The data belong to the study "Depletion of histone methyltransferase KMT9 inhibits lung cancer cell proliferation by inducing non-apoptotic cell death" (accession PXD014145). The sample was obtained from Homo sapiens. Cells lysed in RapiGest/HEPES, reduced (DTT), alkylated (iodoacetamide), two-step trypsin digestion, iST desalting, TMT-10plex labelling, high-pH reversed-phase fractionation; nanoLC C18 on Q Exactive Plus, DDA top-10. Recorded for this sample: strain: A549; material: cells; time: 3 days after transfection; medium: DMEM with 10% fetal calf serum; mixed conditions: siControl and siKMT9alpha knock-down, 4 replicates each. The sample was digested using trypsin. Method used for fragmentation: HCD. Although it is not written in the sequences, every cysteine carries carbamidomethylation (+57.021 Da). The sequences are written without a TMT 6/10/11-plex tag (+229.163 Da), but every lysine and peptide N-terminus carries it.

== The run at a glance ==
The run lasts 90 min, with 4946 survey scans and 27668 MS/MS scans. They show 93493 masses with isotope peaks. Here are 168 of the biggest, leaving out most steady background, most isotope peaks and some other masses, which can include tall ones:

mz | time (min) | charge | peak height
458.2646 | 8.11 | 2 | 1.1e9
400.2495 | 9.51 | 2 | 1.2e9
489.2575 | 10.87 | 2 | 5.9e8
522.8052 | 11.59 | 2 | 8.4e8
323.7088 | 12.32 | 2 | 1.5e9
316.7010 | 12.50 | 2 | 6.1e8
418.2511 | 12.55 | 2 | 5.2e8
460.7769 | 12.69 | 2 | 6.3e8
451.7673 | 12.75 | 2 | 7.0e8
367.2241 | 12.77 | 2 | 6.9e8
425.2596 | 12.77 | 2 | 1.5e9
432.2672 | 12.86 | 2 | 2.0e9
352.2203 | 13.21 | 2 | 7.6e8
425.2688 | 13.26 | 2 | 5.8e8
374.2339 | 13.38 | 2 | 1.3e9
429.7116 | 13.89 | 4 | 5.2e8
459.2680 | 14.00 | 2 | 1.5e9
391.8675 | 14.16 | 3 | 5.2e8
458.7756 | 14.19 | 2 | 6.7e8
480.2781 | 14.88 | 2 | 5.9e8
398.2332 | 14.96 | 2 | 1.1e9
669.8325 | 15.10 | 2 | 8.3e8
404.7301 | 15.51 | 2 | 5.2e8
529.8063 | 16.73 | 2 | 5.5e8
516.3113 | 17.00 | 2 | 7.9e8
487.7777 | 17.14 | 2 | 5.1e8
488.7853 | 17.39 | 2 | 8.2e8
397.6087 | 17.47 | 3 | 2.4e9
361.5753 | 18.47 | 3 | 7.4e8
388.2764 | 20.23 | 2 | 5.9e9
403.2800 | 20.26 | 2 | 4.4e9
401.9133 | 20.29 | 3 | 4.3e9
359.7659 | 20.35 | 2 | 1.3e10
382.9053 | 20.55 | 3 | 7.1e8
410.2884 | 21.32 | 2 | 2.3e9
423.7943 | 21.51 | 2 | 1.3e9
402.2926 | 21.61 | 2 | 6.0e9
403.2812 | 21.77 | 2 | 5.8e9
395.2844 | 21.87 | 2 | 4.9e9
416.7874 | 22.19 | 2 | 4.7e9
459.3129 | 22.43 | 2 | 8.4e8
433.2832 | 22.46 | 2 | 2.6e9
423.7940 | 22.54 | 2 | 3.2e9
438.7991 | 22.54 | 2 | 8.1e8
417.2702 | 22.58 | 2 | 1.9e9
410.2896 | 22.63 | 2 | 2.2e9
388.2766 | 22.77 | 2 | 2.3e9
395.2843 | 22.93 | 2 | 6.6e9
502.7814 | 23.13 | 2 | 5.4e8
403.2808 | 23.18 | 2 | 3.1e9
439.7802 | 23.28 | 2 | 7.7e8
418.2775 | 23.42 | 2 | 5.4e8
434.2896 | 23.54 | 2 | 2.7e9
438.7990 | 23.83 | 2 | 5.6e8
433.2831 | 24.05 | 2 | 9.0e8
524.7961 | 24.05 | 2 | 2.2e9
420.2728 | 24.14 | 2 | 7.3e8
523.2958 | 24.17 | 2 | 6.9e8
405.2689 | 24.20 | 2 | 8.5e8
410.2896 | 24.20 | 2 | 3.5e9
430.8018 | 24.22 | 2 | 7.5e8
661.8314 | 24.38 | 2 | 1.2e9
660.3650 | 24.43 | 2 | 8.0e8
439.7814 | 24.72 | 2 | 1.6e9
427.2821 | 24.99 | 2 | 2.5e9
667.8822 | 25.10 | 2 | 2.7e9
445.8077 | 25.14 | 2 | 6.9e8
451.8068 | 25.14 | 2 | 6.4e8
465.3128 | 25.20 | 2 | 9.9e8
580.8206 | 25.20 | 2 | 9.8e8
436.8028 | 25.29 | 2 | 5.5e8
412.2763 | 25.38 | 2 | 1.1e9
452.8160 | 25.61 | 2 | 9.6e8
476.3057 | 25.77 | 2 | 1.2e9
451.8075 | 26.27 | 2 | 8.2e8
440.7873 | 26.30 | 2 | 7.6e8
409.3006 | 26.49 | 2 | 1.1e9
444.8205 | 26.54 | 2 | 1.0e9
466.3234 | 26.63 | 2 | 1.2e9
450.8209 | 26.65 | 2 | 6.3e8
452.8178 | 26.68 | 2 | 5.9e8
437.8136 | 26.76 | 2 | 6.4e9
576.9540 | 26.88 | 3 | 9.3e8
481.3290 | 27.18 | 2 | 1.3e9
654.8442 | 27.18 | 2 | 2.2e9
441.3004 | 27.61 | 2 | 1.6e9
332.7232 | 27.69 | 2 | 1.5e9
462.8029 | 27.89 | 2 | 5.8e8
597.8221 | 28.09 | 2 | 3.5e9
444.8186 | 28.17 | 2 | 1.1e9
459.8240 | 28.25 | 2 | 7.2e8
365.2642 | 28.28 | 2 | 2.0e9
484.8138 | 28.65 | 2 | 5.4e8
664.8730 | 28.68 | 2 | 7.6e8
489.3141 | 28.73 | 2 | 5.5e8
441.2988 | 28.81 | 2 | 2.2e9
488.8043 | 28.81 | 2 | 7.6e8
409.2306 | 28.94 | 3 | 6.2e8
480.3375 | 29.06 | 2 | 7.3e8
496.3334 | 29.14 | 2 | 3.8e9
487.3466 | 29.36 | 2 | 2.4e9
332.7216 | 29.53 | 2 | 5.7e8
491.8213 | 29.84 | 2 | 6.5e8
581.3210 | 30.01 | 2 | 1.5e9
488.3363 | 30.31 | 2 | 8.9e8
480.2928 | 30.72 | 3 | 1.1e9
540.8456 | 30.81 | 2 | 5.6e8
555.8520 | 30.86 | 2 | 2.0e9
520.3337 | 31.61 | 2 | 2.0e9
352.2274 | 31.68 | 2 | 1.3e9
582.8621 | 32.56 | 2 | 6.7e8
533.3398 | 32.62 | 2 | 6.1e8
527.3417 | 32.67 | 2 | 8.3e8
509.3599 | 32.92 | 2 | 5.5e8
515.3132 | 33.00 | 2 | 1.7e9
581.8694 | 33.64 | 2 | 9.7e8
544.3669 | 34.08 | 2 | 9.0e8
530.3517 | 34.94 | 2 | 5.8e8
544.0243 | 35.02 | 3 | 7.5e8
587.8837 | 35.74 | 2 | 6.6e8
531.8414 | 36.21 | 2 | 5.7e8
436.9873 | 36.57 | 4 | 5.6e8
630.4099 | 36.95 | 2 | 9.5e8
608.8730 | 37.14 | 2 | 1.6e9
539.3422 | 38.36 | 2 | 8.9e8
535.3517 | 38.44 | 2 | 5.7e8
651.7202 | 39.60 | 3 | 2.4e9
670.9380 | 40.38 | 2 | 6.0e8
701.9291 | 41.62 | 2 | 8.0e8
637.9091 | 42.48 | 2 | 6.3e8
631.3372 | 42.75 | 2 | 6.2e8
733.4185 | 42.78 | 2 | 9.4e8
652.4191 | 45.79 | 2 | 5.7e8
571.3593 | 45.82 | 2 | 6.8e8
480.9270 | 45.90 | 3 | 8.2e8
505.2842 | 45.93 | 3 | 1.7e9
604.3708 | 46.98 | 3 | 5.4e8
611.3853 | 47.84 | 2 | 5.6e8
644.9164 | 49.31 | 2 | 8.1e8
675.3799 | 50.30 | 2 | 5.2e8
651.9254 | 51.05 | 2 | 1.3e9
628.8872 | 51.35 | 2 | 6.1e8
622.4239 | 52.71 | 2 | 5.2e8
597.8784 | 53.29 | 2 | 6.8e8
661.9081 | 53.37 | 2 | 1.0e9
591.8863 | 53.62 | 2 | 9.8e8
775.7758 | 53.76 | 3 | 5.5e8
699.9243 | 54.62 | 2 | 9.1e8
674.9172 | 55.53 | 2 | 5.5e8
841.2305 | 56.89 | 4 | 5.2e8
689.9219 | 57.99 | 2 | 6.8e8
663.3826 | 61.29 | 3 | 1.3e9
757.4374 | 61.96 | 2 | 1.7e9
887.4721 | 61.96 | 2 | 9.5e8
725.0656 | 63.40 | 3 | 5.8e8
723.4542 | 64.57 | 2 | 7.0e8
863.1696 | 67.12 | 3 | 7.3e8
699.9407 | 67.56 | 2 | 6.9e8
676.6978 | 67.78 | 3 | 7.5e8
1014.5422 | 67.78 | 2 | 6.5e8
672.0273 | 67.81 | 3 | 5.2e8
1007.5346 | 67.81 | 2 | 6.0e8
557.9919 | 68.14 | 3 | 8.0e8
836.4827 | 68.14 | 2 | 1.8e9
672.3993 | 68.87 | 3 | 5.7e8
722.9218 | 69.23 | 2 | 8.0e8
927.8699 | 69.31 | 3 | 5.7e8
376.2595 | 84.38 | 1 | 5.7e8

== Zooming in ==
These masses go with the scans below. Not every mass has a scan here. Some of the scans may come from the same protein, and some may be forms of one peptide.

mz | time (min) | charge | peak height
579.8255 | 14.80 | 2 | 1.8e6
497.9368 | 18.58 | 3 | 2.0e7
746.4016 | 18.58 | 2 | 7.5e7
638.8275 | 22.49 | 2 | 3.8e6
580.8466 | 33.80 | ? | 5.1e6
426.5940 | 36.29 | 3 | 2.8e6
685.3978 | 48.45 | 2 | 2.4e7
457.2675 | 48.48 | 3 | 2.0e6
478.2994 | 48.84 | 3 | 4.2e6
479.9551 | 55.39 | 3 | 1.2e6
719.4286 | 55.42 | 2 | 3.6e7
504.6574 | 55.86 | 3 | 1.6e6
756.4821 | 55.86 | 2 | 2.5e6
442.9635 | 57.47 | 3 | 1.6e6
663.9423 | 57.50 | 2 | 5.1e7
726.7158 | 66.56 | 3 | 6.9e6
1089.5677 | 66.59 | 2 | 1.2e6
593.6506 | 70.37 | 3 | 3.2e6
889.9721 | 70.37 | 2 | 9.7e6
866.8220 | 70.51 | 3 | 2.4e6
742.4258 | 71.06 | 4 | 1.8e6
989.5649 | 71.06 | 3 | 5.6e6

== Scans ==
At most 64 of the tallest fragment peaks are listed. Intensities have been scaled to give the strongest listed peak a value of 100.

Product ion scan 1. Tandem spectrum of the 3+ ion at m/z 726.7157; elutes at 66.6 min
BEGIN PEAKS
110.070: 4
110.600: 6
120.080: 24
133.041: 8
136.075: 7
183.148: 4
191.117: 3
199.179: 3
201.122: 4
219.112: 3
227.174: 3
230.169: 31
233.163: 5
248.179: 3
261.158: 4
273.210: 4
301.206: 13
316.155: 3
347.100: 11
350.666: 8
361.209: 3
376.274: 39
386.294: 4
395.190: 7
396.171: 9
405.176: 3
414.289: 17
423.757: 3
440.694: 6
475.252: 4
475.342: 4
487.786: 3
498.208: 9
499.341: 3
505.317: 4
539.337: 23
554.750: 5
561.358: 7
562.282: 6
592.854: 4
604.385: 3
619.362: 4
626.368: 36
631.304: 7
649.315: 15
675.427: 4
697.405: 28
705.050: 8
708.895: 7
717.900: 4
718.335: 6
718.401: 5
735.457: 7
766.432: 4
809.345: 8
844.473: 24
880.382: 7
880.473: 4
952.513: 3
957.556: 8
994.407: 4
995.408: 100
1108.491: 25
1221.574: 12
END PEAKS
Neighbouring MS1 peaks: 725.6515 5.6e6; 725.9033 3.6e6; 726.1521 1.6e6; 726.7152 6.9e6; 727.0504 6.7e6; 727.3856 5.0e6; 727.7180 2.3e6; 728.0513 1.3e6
Putative peptide: MNSSCADILLFASYK
Probability correct: 99%
Competing matches: nothing close
From: Pre-mRNA-processing-splicing factor 8 (PRPF8, Q6P2Q9)
Fragment annotation: 376.274 y(1), 539.337 y(2), 626.368 y(3), 697.405 y(4), 844.473 y(5), 957.556 y(6), 361.209 b(1), 475.252 b(2), 562.282 b(3), 649.315 b(4), 809.345 b(5), 880.382 b(6), 995.408 b(7), 1108.491 b(8), 1221.574 b(9), 631.304 b(4)-H2O, 191.117 int. FA-CO, 199.179 int. IL-CO, 219.112 int. FA, 227.174 int. IL, 233.163 int. LF-CO, 261.158 int. LF, 347.100 int. CAD, 120.080 immonium F, 133.041 immonium C(cam), 136.075 immonium Y, 230.169 whole tag

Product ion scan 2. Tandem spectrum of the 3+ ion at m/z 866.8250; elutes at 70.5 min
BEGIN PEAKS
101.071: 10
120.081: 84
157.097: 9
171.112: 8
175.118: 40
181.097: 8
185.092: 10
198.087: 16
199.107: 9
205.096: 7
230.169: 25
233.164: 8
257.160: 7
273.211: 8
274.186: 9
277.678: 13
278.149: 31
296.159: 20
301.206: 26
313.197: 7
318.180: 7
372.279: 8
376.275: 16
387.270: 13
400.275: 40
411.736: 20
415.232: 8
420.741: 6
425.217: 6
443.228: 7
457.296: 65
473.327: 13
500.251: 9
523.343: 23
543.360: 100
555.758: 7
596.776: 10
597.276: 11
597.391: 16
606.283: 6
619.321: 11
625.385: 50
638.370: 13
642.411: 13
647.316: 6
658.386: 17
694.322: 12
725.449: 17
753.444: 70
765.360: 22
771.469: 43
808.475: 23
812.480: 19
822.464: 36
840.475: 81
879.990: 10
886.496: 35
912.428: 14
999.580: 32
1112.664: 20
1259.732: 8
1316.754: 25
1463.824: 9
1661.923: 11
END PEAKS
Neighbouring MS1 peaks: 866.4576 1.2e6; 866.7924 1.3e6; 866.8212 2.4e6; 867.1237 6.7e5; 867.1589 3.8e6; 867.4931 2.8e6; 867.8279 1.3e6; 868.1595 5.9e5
Putative peptide: AVGPAQSPPTFGFLLDIDGVLVR
Probability correct: 99%
Competing matches: nothing close
From: Haloacid dehalogenase-like hydrolase domain-containing 5 (HDHD5, Q9BXW7)
Fragment annotation: 175.118 y(1), 274.186 y(2), 387.270 y(3), 543.360 y(5), 658.386 y(6), 771.469 y(7), 886.496 y(8), 999.580 y(9), 1112.664 y(10), 1259.732 y(11), 1316.754 y(12), 1463.824 y(13), 1661.923 y(15), 879.990 y(16)++, 301.206 b(1), 400.275 b(2), 457.296 b(3), 625.385 b(5), 753.444 b(6), 840.475 b(7), 257.160 y(2)-NH3, 822.464 b(7)-H2O, 273.211 a(1), 372.279 a(2), 597.391 a(5), 725.449 a(6), 812.480 a(7), 157.097 int. VG, 171.112 int. PT-CO, 181.097 int. PT-H2O, 185.092 int. SP, 199.107 int. PT, 205.096 int. FG, 278.149 int. PPT-H2O, 296.159 int. PPT, 318.180 int. GFL, 443.228 int. PPTF, 500.251 int. PPTFG, 647.316 int. PPTFGF, 101.071 immonium Q, 120.081 immonium F, 230.169 whole tag

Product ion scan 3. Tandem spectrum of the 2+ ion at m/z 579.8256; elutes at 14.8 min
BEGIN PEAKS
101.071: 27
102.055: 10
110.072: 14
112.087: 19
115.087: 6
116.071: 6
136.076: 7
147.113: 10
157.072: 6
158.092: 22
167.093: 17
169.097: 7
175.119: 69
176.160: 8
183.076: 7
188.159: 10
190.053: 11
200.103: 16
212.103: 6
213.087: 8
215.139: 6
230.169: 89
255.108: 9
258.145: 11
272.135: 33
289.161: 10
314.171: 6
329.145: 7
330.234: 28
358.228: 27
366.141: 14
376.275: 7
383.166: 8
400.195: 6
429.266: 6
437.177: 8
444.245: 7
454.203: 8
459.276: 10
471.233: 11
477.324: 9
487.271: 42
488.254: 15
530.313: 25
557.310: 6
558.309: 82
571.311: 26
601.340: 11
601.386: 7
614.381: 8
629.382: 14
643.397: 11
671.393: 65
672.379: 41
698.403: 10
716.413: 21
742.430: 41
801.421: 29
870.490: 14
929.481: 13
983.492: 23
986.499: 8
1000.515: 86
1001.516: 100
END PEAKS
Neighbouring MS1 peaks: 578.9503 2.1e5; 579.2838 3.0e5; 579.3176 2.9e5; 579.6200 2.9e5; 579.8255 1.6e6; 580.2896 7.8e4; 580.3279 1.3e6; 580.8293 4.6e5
Putative peptide: QEAIAQNR
Probability correct: 99%
Competing matches: nothing close
From: Pre-mRNA-processing-splicing factor 8 (PRPF8, Q6P2Q9)
Fragment annotation: 175.119 y(1), 289.161 y(2), 488.254 y(4), 601.340 y(5), 672.379 y(6), 801.421 y(7), 358.228 b(1), 487.271 b(2), 558.309 b(3), 671.393 b(4), 742.430 b(5), 870.490 b(6), 158.092 y(1)-NH3, 272.135 y(2)-NH3, 400.195 y(3)-NH3, 471.233 y(4)-NH3, 330.234 a(1), 459.276 a(2), 530.313 a(3), 643.397 a(4), 571.311 prec-NH3++, 200.103 int. AQ, 314.171 int. EAI, 101.071 immonium Q, 102.055 immonium E, 112.087 immonium R-NH3, 230.169 whole tag

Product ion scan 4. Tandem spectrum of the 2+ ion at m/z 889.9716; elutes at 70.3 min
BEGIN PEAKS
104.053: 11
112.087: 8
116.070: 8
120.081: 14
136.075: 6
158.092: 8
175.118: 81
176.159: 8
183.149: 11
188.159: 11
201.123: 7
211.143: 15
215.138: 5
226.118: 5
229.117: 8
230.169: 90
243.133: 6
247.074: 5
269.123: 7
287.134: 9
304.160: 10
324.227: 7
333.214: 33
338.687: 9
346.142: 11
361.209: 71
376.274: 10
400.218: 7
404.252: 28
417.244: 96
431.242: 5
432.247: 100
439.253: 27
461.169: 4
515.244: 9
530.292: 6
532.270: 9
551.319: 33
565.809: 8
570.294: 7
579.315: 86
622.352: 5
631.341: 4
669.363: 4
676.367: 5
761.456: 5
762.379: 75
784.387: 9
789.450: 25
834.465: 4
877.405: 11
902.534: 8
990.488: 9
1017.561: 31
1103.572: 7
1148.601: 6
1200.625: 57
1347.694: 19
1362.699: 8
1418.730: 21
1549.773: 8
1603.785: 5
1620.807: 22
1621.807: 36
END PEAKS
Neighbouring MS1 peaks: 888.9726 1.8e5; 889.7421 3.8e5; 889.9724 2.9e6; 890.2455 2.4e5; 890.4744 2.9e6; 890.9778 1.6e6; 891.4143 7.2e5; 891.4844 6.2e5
Putative peptide: MAFPLLDMVDLER
Probability correct: 99%
Competing matches: nothing close
From: Haloacid dehalogenase-like hydrolase domain-containing 5 (HDHD5, Q9BXW7)
Fragment annotation: 175.118 y(1), 304.160 y(2), 417.244 y(3), 532.270 y(4), 631.341 y(5), 762.379 y(6), 877.405 y(7), 990.488 y(8), 1103.572 y(9), 1200.625 y(10), 1347.694 y(11), 1418.730 y(12), 361.209 b(1), 432.247 b(2), 579.315 b(3), 676.367 b(4), 789.450 b(5), 902.534 b(6), 1017.561 b(7), 1148.601 b(8), 1362.699 b(10), 158.092 y(1)-NH3, 287.134 y(2)-NH3, 400.218 y(3)-NH3, 515.244 y(4)-NH3, 333.214 a(1), 404.252 a(2), 551.319 a(3), 761.456 a(5), 183.149 int. PL-CO, 201.123 int. LD-CO, 211.143 int. PL, 215.138 int. LE-CO, 229.117 int. LD, 243.133 int. LE, 247.074 int. DM, 324.227 int. PLL, 346.142 int. DMV, 439.253 int. PLLD, 461.169 int. DMVD, 570.294 int. PLLDM, 669.363 int. PLLDMV, 104.053 immonium M, 112.087 immonium R-NH3, 120.081 immonium F, 230.169 whole tag

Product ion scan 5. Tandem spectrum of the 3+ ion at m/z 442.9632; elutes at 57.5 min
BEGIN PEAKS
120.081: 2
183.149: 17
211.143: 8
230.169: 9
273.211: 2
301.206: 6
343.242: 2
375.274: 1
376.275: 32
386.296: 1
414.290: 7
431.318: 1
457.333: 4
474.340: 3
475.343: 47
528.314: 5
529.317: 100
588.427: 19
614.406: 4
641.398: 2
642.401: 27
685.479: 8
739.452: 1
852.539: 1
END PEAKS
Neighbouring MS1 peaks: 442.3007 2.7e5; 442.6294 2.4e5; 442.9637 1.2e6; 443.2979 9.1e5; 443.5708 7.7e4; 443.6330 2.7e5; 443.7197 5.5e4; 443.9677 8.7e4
Putative peptide: ALDIPLVK
Probability correct: 99%
Competing matches: nothing close
From: Pre-mRNA-processing-splicing factor 8 (PRPF8, Q6P2Q9)
Fragment annotation: 376.275 y(1), 475.343 y(2), 588.427 y(3), 685.479 y(4), 343.242 y(4)++, 301.206 b(1), 414.290 b(2), 529.317 b(3), 642.401 b(4), 739.452 b(5), 852.539 b(6), 457.333 y(2)-H2O, 273.211 a(1), 386.296 a(2), 614.406 a(4), 183.149 int. IP-CO, 211.143 int. IP, 230.169 whole tag

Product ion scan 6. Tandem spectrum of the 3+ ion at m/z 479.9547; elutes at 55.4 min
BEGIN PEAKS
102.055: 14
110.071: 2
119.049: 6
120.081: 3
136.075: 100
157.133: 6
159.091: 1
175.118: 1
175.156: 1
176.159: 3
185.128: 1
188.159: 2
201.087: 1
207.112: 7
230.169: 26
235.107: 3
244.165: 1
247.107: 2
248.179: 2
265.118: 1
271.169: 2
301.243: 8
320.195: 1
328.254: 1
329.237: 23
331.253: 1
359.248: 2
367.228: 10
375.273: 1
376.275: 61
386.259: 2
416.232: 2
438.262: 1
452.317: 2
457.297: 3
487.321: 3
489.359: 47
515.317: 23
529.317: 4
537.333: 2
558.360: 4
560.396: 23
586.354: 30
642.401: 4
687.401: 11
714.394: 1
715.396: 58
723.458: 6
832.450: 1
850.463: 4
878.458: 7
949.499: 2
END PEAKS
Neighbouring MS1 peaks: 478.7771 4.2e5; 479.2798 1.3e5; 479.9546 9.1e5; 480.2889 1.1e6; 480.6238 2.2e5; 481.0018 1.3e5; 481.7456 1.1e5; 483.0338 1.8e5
Putative peptide: VWAEYALK
Probability correct: 99%
Competing matches: nothing close
From: Pre-mRNA-processing-splicing factor 8 (PRPF8, Q6P2Q9)
Fragment annotation: 376.275 y(1), 489.359 y(2), 560.396 y(3), 723.458 y(4), 329.237 b(1), 515.317 b(2), 586.354 b(3), 715.396 b(4), 878.458 b(5), 949.499 b(6), 359.248 y(1)-NH3, 301.243 a(1), 487.321 a(2), 558.360 a(3), 687.401 a(4), 850.463 a(5), 157.133 int. AL-CO, 185.128 int. AL, 201.087 int. AE, 207.112 int. YA-CO, 235.107 int. YA, 102.055 immonium E, 136.075 immonium Y, 159.091 immonium W, 230.169 whole tag

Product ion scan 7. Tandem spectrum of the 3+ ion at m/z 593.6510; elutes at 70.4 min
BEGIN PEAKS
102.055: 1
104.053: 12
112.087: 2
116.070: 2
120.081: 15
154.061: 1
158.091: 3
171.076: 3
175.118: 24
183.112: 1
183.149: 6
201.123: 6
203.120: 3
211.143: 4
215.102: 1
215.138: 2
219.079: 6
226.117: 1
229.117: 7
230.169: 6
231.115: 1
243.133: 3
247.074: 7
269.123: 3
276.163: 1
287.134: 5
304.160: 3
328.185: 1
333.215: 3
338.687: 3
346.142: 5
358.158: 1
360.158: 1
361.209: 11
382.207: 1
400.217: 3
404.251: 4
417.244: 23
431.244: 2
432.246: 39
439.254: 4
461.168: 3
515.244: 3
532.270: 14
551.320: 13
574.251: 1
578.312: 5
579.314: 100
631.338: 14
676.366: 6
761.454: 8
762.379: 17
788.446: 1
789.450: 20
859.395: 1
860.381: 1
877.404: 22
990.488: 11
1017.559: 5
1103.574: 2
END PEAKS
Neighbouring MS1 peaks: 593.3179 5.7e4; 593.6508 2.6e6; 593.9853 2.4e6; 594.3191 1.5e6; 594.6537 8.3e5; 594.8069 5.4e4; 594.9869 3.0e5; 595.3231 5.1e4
Same neutral mass as scan 4, at another charge and at about the same time. Recurring here: that scan's y(2), y(3), y(4), y(5), y(6), y(7), y(8) and y(9).
Putative peptide: MAFPLLDMVDLER
Probability correct: 99%
Competing matches: nothing close
From: Haloacid dehalogenase-like hydrolase domain-containing 5 (HDHD5, Q9BXW7)
Fragment annotation: 175.118 y(1), 304.160 y(2), 417.244 y(3), 532.270 y(4), 631.338 y(5), 762.379 y(6), 877.404 y(7), 990.488 y(8), 1103.574 y(9), 361.209 b(1), 432.246 b(2), 579.314 b(3), 676.366 b(4), 789.450 b(5), 1017.559 b(7), 158.091 y(1)-NH3, 287.134 y(2)-NH3, 400.217 y(3)-NH3, 515.244 y(4)-NH3, 859.395 y(7)-H2O, 860.381 y(7)-NH3, 333.215 a(1), 404.251 a(2), 551.320 a(3), 761.454 a(5), 183.149 int. PL-CO, 201.123 int. LD-CO, 203.120 int. MV-CO, 211.143 int. PL, 215.102 int. VD, 215.138 int. LE-CO, 219.079 int. DM-CO, 229.117 int. LD, 231.115 int. MV, 243.133 int. LE, 247.074 int. DM, 328.185 int. VDL, 346.142 int. DMV, 358.158 int. DLE, 360.158 int. LDM, 439.254 int. PLLD, 461.168 int. DMVD, 102.055 immonium E, 104.053 immonium M, 112.087 immonium R-NH3, 120.081 immonium F, 230.169 whole tag

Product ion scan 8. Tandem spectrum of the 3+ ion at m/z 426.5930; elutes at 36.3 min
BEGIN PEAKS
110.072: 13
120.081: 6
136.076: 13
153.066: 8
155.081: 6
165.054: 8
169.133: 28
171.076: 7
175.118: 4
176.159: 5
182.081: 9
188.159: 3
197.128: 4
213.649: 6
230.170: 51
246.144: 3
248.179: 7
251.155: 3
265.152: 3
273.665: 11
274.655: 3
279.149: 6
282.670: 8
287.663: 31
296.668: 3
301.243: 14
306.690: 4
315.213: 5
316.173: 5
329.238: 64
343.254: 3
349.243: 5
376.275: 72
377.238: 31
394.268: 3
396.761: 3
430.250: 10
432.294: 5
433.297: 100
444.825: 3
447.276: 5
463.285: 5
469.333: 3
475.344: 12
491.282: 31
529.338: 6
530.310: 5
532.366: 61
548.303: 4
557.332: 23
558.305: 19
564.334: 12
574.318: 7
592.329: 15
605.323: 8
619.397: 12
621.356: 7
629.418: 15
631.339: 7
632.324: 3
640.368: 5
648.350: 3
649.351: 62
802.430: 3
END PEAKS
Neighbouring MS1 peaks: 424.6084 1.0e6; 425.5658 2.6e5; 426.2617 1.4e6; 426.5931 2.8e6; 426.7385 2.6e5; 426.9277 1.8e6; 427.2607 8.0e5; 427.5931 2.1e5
Putative peptide: FNTGPVGK
Probability correct: 99%
Competing matches: nothing close
From: Pre-mRNA-processing-splicing factor 8 (PRPF8, Q6P2Q9)
Fragment annotation: 376.275 y(1), 433.297 y(2), 532.366 y(3), 629.418 y(4), 315.213 y(4)++, 377.238 b(1), 491.282 b(2), 592.329 b(3), 649.351 b(4), 574.318 b(3)-H2O, 631.339 b(4)-H2O, 632.324 b(4)-NH3, 349.243 a(1), 463.285 a(2), 564.334 a(3), 621.356 a(4), 155.081 int. GP, 169.133 int. PV-CO, 197.128 int. PV, 120.081 immonium F, 230.170 whole tag

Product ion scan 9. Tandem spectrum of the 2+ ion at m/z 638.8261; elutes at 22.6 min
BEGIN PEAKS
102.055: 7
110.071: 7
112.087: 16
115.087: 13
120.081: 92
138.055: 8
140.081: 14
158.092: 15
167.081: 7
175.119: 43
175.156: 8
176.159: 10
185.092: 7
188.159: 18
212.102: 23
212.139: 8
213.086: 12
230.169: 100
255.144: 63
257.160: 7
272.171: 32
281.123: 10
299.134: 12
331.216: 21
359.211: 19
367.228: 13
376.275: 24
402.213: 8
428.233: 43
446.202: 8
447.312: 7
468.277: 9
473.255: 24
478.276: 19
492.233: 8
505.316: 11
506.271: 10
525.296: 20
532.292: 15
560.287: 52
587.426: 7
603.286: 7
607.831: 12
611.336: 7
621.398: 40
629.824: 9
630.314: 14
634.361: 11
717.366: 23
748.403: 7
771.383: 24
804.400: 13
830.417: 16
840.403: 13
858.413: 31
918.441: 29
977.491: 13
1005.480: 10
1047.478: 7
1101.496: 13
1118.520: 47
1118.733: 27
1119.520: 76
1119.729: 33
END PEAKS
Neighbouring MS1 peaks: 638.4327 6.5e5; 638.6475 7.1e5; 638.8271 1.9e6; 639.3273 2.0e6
Putative peptide: ENSPNSFPR
Probability correct: 99%
Competing matches: nothing close
From: RAB11-binding protein RELCH (RELCH, Q9P260)
Fragment annotation: 175.119 y(1), 272.171 y(2), 506.271 y(4), 717.366 y(6), 804.400 y(7), 918.441 y(8), 359.211 b(1), 473.255 b(2), 560.287 b(3), 771.383 b(5), 858.413 b(6), 1005.480 b(7), 158.092 y(1)-NH3, 255.144 y(2)-NH3, 402.213 y(3)-NH3, 603.286 y(5)-NH3, 840.403 b(6)-H2O, 331.216 a(1), 532.292 a(3), 830.417 a(6), 977.491 a(7), 629.824 prec-H2O++, 630.314 prec-NH3++, 167.081 int. SP-H2O, 185.092 int. SP, 212.102 int. PN, 281.123 int. NSP-H2O, 299.134 int. NSP, 446.202 int. PNSF, 102.055 immonium E, 112.087 immonium R-NH3, 120.081 immonium F, 230.169 whole tag

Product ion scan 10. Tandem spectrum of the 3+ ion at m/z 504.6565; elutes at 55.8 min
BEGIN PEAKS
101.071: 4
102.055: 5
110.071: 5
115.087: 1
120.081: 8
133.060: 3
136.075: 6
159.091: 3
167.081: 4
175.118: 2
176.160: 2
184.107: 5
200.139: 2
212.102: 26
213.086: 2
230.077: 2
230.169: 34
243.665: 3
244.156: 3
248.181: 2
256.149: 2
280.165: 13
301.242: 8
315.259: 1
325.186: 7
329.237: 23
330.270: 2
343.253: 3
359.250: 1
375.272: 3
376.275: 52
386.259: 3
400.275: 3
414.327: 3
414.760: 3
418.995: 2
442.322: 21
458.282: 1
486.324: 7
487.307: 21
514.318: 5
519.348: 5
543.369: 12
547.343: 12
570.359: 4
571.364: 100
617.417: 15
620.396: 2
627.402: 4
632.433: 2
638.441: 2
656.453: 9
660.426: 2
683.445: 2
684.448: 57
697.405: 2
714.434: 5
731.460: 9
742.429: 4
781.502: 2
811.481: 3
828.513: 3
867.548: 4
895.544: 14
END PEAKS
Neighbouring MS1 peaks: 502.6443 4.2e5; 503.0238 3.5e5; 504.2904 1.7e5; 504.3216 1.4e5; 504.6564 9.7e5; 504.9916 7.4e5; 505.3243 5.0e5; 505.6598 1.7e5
Putative peptide: VIELPNIQK
Probability correct: 99%
Competing matches: nothing close
From: Ubiquitin carboxyl-terminal hydrolase 11 (USP11, P51784)
Fragment annotation: 376.275 y(1), 617.417 y(3), 731.460 y(4), 828.513 y(5), 414.760 y(5)++, 329.237 b(1), 442.322 b(2), 571.364 b(3), 684.448 b(4), 781.502 b(5), 895.544 b(6), 359.250 y(1)-NH3, 486.324 y(2)-H2O, 487.307 y(2)-NH3, 244.156 y(2)-NH3++, 714.434 y(4)-NH3, 811.481 y(5)-NH3, 301.242 a(1), 414.327 a(2), 543.369 a(3), 656.453 a(4), 867.548 a(6), 184.107 int. PN-CO, 212.102 int. PN, 325.186 int. LPN, 101.071 immonium Q, 102.055 immonium E, 230.169 whole tag

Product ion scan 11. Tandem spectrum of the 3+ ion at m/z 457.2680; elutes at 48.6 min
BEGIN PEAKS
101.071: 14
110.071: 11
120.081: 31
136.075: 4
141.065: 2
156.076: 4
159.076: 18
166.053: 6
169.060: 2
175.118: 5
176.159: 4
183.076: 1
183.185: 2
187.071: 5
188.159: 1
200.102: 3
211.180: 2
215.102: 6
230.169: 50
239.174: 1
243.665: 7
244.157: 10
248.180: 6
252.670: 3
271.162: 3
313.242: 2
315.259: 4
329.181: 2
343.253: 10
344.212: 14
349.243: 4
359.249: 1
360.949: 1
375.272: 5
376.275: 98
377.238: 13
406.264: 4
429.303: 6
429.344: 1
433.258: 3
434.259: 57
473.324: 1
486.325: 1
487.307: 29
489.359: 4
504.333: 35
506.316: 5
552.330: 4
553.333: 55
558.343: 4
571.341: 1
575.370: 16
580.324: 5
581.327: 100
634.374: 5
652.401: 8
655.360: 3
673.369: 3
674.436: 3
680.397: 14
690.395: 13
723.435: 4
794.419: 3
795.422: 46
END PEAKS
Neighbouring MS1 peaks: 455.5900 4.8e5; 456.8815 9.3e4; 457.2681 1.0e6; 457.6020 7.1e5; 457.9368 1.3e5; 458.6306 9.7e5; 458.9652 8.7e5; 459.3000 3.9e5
Putative peptide: FGFVDAQK
Probability correct: 99%
Competing matches: nothing close
From: Pre-mRNA-processing-splicing factor 8 (PRPF8, Q6P2Q9)
Fragment annotation: 376.275 y(1), 504.333 y(2), 252.670 y(2)++, 575.370 y(3), 690.395 y(4), 377.238 b(1), 434.259 b(2), 581.327 b(3), 680.397 b(4), 795.422 b(5), 359.249 y(1)-NH3, 486.325 y(2)-H2O, 487.307 y(2)-NH3, 244.157 y(2)-NH3++, 558.343 y(3)-NH3, 673.369 y(4)-NH3, 349.243 a(1), 406.264 a(2), 553.333 a(3), 652.401 a(4), 159.076 int. DA-CO, 187.071 int. DA, 200.102 int. AQ, 215.102 int. VD, 101.071 immonium Q, 120.081 immonium F, 230.169 whole tag

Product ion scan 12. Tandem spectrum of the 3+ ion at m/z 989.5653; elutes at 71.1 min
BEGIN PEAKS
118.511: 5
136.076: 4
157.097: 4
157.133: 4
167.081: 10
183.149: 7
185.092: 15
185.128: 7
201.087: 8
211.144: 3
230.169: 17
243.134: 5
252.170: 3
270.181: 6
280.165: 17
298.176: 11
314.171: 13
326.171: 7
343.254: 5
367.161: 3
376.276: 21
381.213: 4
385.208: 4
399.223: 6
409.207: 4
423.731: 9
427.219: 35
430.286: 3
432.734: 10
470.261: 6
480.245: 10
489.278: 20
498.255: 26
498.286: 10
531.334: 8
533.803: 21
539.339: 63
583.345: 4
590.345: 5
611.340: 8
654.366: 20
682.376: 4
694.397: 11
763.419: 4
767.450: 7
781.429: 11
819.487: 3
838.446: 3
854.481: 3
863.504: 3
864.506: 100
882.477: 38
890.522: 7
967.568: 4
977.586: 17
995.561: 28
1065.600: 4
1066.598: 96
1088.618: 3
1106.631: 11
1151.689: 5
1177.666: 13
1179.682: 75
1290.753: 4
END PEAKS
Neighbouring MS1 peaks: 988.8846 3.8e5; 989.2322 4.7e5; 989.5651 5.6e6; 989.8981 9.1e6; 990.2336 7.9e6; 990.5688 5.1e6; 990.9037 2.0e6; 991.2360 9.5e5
Putative peptide: ISTYSTIAIPSIEAIAELPLDYK
Probability correct: 99%
Competing matches: nothing close
From: 5'-nucleotidase domain-containing protein 1 (NT5DC1, Q5TFE4)
Fragment annotation: 376.276 y(1), 539.339 y(2), 654.366 y(3), 767.450 y(4), 864.506 y(5), 977.586 y(6), 1106.631 y(7), 1177.666 y(8), 1290.753 y(9), 343.254 b(1), 430.286 b(2), 531.334 b(3), 694.397 b(4), 781.429 b(5), 882.477 b(6), 995.561 b(7), 1066.598 b(8), 1179.682 b(9), 1088.618 y(7)-H2O, 763.419 b(5)-H2O, 854.481 a(6), 967.568 a(7), 1151.689 a(9), 157.097 int. PS-CO, 157.133 int. IA-CO, 167.081 int. PS-H2O, 183.149 int. IP-CO, 185.092 int. PS, 185.128 int. IA, 201.087 int. EA, 211.144 int. IP, 243.134 int. IE, 280.165 int. IPS-H2O, 298.176 int. IPS, 314.171 int. IEA, 326.171 int. PLD, 385.208 int. EAIA, 427.219 int. PSIE, 498.255 int. PSIEA, 611.340 int. PSIEAI, 136.076 immonium Y, 230.169 whole tag

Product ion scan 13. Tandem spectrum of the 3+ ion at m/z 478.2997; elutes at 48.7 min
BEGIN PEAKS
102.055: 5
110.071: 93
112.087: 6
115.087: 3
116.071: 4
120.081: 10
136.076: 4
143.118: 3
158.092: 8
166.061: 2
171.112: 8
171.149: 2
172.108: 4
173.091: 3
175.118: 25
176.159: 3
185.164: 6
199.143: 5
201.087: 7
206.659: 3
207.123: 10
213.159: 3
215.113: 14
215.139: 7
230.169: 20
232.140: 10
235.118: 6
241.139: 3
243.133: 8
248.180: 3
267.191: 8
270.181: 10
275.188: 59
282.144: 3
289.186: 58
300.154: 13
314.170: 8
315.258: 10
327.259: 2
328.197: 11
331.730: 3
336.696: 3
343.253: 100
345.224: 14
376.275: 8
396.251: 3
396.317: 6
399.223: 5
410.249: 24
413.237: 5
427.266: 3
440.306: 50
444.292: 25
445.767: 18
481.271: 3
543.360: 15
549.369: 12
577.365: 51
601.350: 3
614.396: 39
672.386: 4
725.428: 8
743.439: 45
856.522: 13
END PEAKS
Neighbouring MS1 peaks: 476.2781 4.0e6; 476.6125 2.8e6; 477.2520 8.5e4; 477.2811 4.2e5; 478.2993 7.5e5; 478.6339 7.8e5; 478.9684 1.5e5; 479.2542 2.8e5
Putative peptide: LPHLEAVVIGR
Probability correct: 99%
Competing matches: nothing close
From: Aprataxin (APTX, Q7Z2E3)
Fragment annotation: 175.118 y(1), 232.140 y(2), 345.224 y(3), 444.292 y(4), 543.360 y(5), 614.396 y(6), 743.439 y(7), 856.522 y(8), 343.253 b(1), 440.306 b(2), 577.365 b(3), 289.186 b(3)++, 410.249 b(5)++, 445.767 b(6)++, 158.092 y(1)-NH3, 215.113 y(2)-NH3, 328.197 y(3)-NH3, 427.266 y(4)-NH3, 725.428 y(7)-H2O, 315.258 a(1), 549.369 a(3), 143.118 int. AV-CO, 171.112 int. AV, 171.149 int. VV-CO, 173.091 int. EA-CO, 185.164 int. VI-CO, 199.143 int. VV, 201.087 int. EA, 207.123 int. PH-CO, 213.159 int. VI, 215.139 int. LE-CO, 235.118 int. PH, 243.133 int. LE, 270.181 int. AVV, 282.144 int. EAV-H2O, 300.154 int. EAV, 314.170 int. LEA, 399.223 int. EAVV, 413.237 int. LEAV, 102.055 immonium E, 110.071 immonium H, 112.087 immonium R-NH3, 230.169 whole tag

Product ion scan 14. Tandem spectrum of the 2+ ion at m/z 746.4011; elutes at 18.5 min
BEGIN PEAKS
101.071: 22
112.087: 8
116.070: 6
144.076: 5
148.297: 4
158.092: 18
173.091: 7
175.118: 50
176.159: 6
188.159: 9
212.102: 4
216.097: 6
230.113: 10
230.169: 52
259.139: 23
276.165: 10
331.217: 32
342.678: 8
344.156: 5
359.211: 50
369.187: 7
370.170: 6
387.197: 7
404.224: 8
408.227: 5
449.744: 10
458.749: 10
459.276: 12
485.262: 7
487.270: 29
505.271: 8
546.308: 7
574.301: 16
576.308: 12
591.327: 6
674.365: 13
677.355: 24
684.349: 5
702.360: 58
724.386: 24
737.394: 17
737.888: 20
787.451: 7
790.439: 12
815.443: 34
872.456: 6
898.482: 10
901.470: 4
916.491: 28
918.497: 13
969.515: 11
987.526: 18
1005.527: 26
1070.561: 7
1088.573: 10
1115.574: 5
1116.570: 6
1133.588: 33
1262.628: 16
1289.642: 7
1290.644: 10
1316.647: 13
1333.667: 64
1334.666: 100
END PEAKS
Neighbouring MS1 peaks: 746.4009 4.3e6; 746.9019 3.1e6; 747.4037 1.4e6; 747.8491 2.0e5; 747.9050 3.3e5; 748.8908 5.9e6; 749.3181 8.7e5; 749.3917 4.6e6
Putative peptide: EQSQLTATQTR
Probability correct: 99%
Competing matches: nothing close
From: Pre-mRNA-processing-splicing factor 8 (PRPF8, Q6P2Q9)
Fragment annotation: 175.118 y(1), 276.165 y(2), 404.224 y(3), 505.271 y(4), 576.308 y(5), 677.355 y(6), 790.439 y(7), 918.497 y(8), 1005.527 y(9), 1133.588 y(10), 359.211 b(1), 487.270 b(2), 574.301 b(3), 702.360 b(4), 815.443 b(5), 916.491 b(6), 987.526 b(7), 1088.573 b(8), 158.092 y(1)-NH3, 259.139 y(2)-NH3, 387.197 y(3)-NH3, 901.470 y(8)-NH3, 1115.574 y(10)-H2O, 1116.570 y(10)-NH3, 684.349 b(4)-H2O, 898.482 b(6)-H2O, 969.515 b(7)-H2O, 1070.561 b(8)-H2O, 331.217 a(1), 459.276 a(2), 546.308 a(3), 674.365 a(4), 787.451 a(5), 737.394 prec-H2O++, 737.888 prec-NH3++, 173.091 int. TA, 212.102 int. TQ-H2O, 216.097 int. QS, 230.113 int. TQ, 344.156 int. QSQ, 101.071 immonium Q, 112.087 immonium R-NH3, 230.169 whole tag

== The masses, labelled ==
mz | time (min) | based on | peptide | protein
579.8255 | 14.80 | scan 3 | QEAIAQNR | PRPF8
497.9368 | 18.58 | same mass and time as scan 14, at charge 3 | EQSQLTATQTR | PRPF8
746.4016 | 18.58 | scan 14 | EQSQLTATQTR | PRPF8
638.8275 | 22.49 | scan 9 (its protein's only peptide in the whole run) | ENSPNSFPR | RELCH (rests on one peptide)
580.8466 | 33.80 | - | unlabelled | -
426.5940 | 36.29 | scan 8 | FNTGPVGK | PRPF8
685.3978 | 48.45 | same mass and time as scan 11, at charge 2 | FGFVDAQK | PRPF8
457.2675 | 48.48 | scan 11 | FGFVDAQK | PRPF8
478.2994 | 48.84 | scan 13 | LPHLEAVVIGR | APTX
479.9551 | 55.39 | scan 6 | VWAEYALK | PRPF8
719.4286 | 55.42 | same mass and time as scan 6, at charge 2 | VWAEYALK | PRPF8
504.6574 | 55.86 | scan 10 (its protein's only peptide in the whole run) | VIELPNIQK | USP11 (rests on one peptide)
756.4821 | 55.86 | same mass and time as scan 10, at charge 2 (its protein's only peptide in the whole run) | VIELPNIQK | USP11 (rests on one peptide)
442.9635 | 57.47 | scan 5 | ALDIPLVK | PRPF8
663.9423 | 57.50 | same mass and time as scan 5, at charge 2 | ALDIPLVK | PRPF8
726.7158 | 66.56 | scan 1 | MNSSCADILLFASYK | PRPF8
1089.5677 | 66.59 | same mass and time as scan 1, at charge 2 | MNSSCADILLFASYK | PRPF8
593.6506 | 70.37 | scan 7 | MAFPLLDMVDLER | HDHD5
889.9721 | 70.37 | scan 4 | MAFPLLDMVDLER | HDHD5
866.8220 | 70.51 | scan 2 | AVGPAQSPPTFGFLLDIDGVLVR | HDHD5
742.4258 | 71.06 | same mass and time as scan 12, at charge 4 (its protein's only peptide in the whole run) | ISTYSTIAIPSIEAIAELPLDYK | NT5DC1 (rests on one peptide)
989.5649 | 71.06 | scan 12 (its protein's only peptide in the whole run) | ISTYSTIAIPSIEAIAELPLDYK | NT5DC1 (rests on one peptide)

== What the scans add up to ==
- Scans 1, 3, 5, 6, 8, 11 and 14: 7 peptides of Pre-mRNA-processing-splicing factor 8 (PRPF8, Q6P2Q9). These scans cover residues 51-58, 421-428, 616-623, 1385-1392, 1394-1401, 1622-1636 and 2035-2045 of its 2335 residues.
- Scans 2, 4 and 7: 2 peptides of Haloacid dehalogenase-like hydrolase domain-containing 5 (HDHD5, Q9BXW7). These scans cover residues 37-59 and 162-174 of its 423 residues.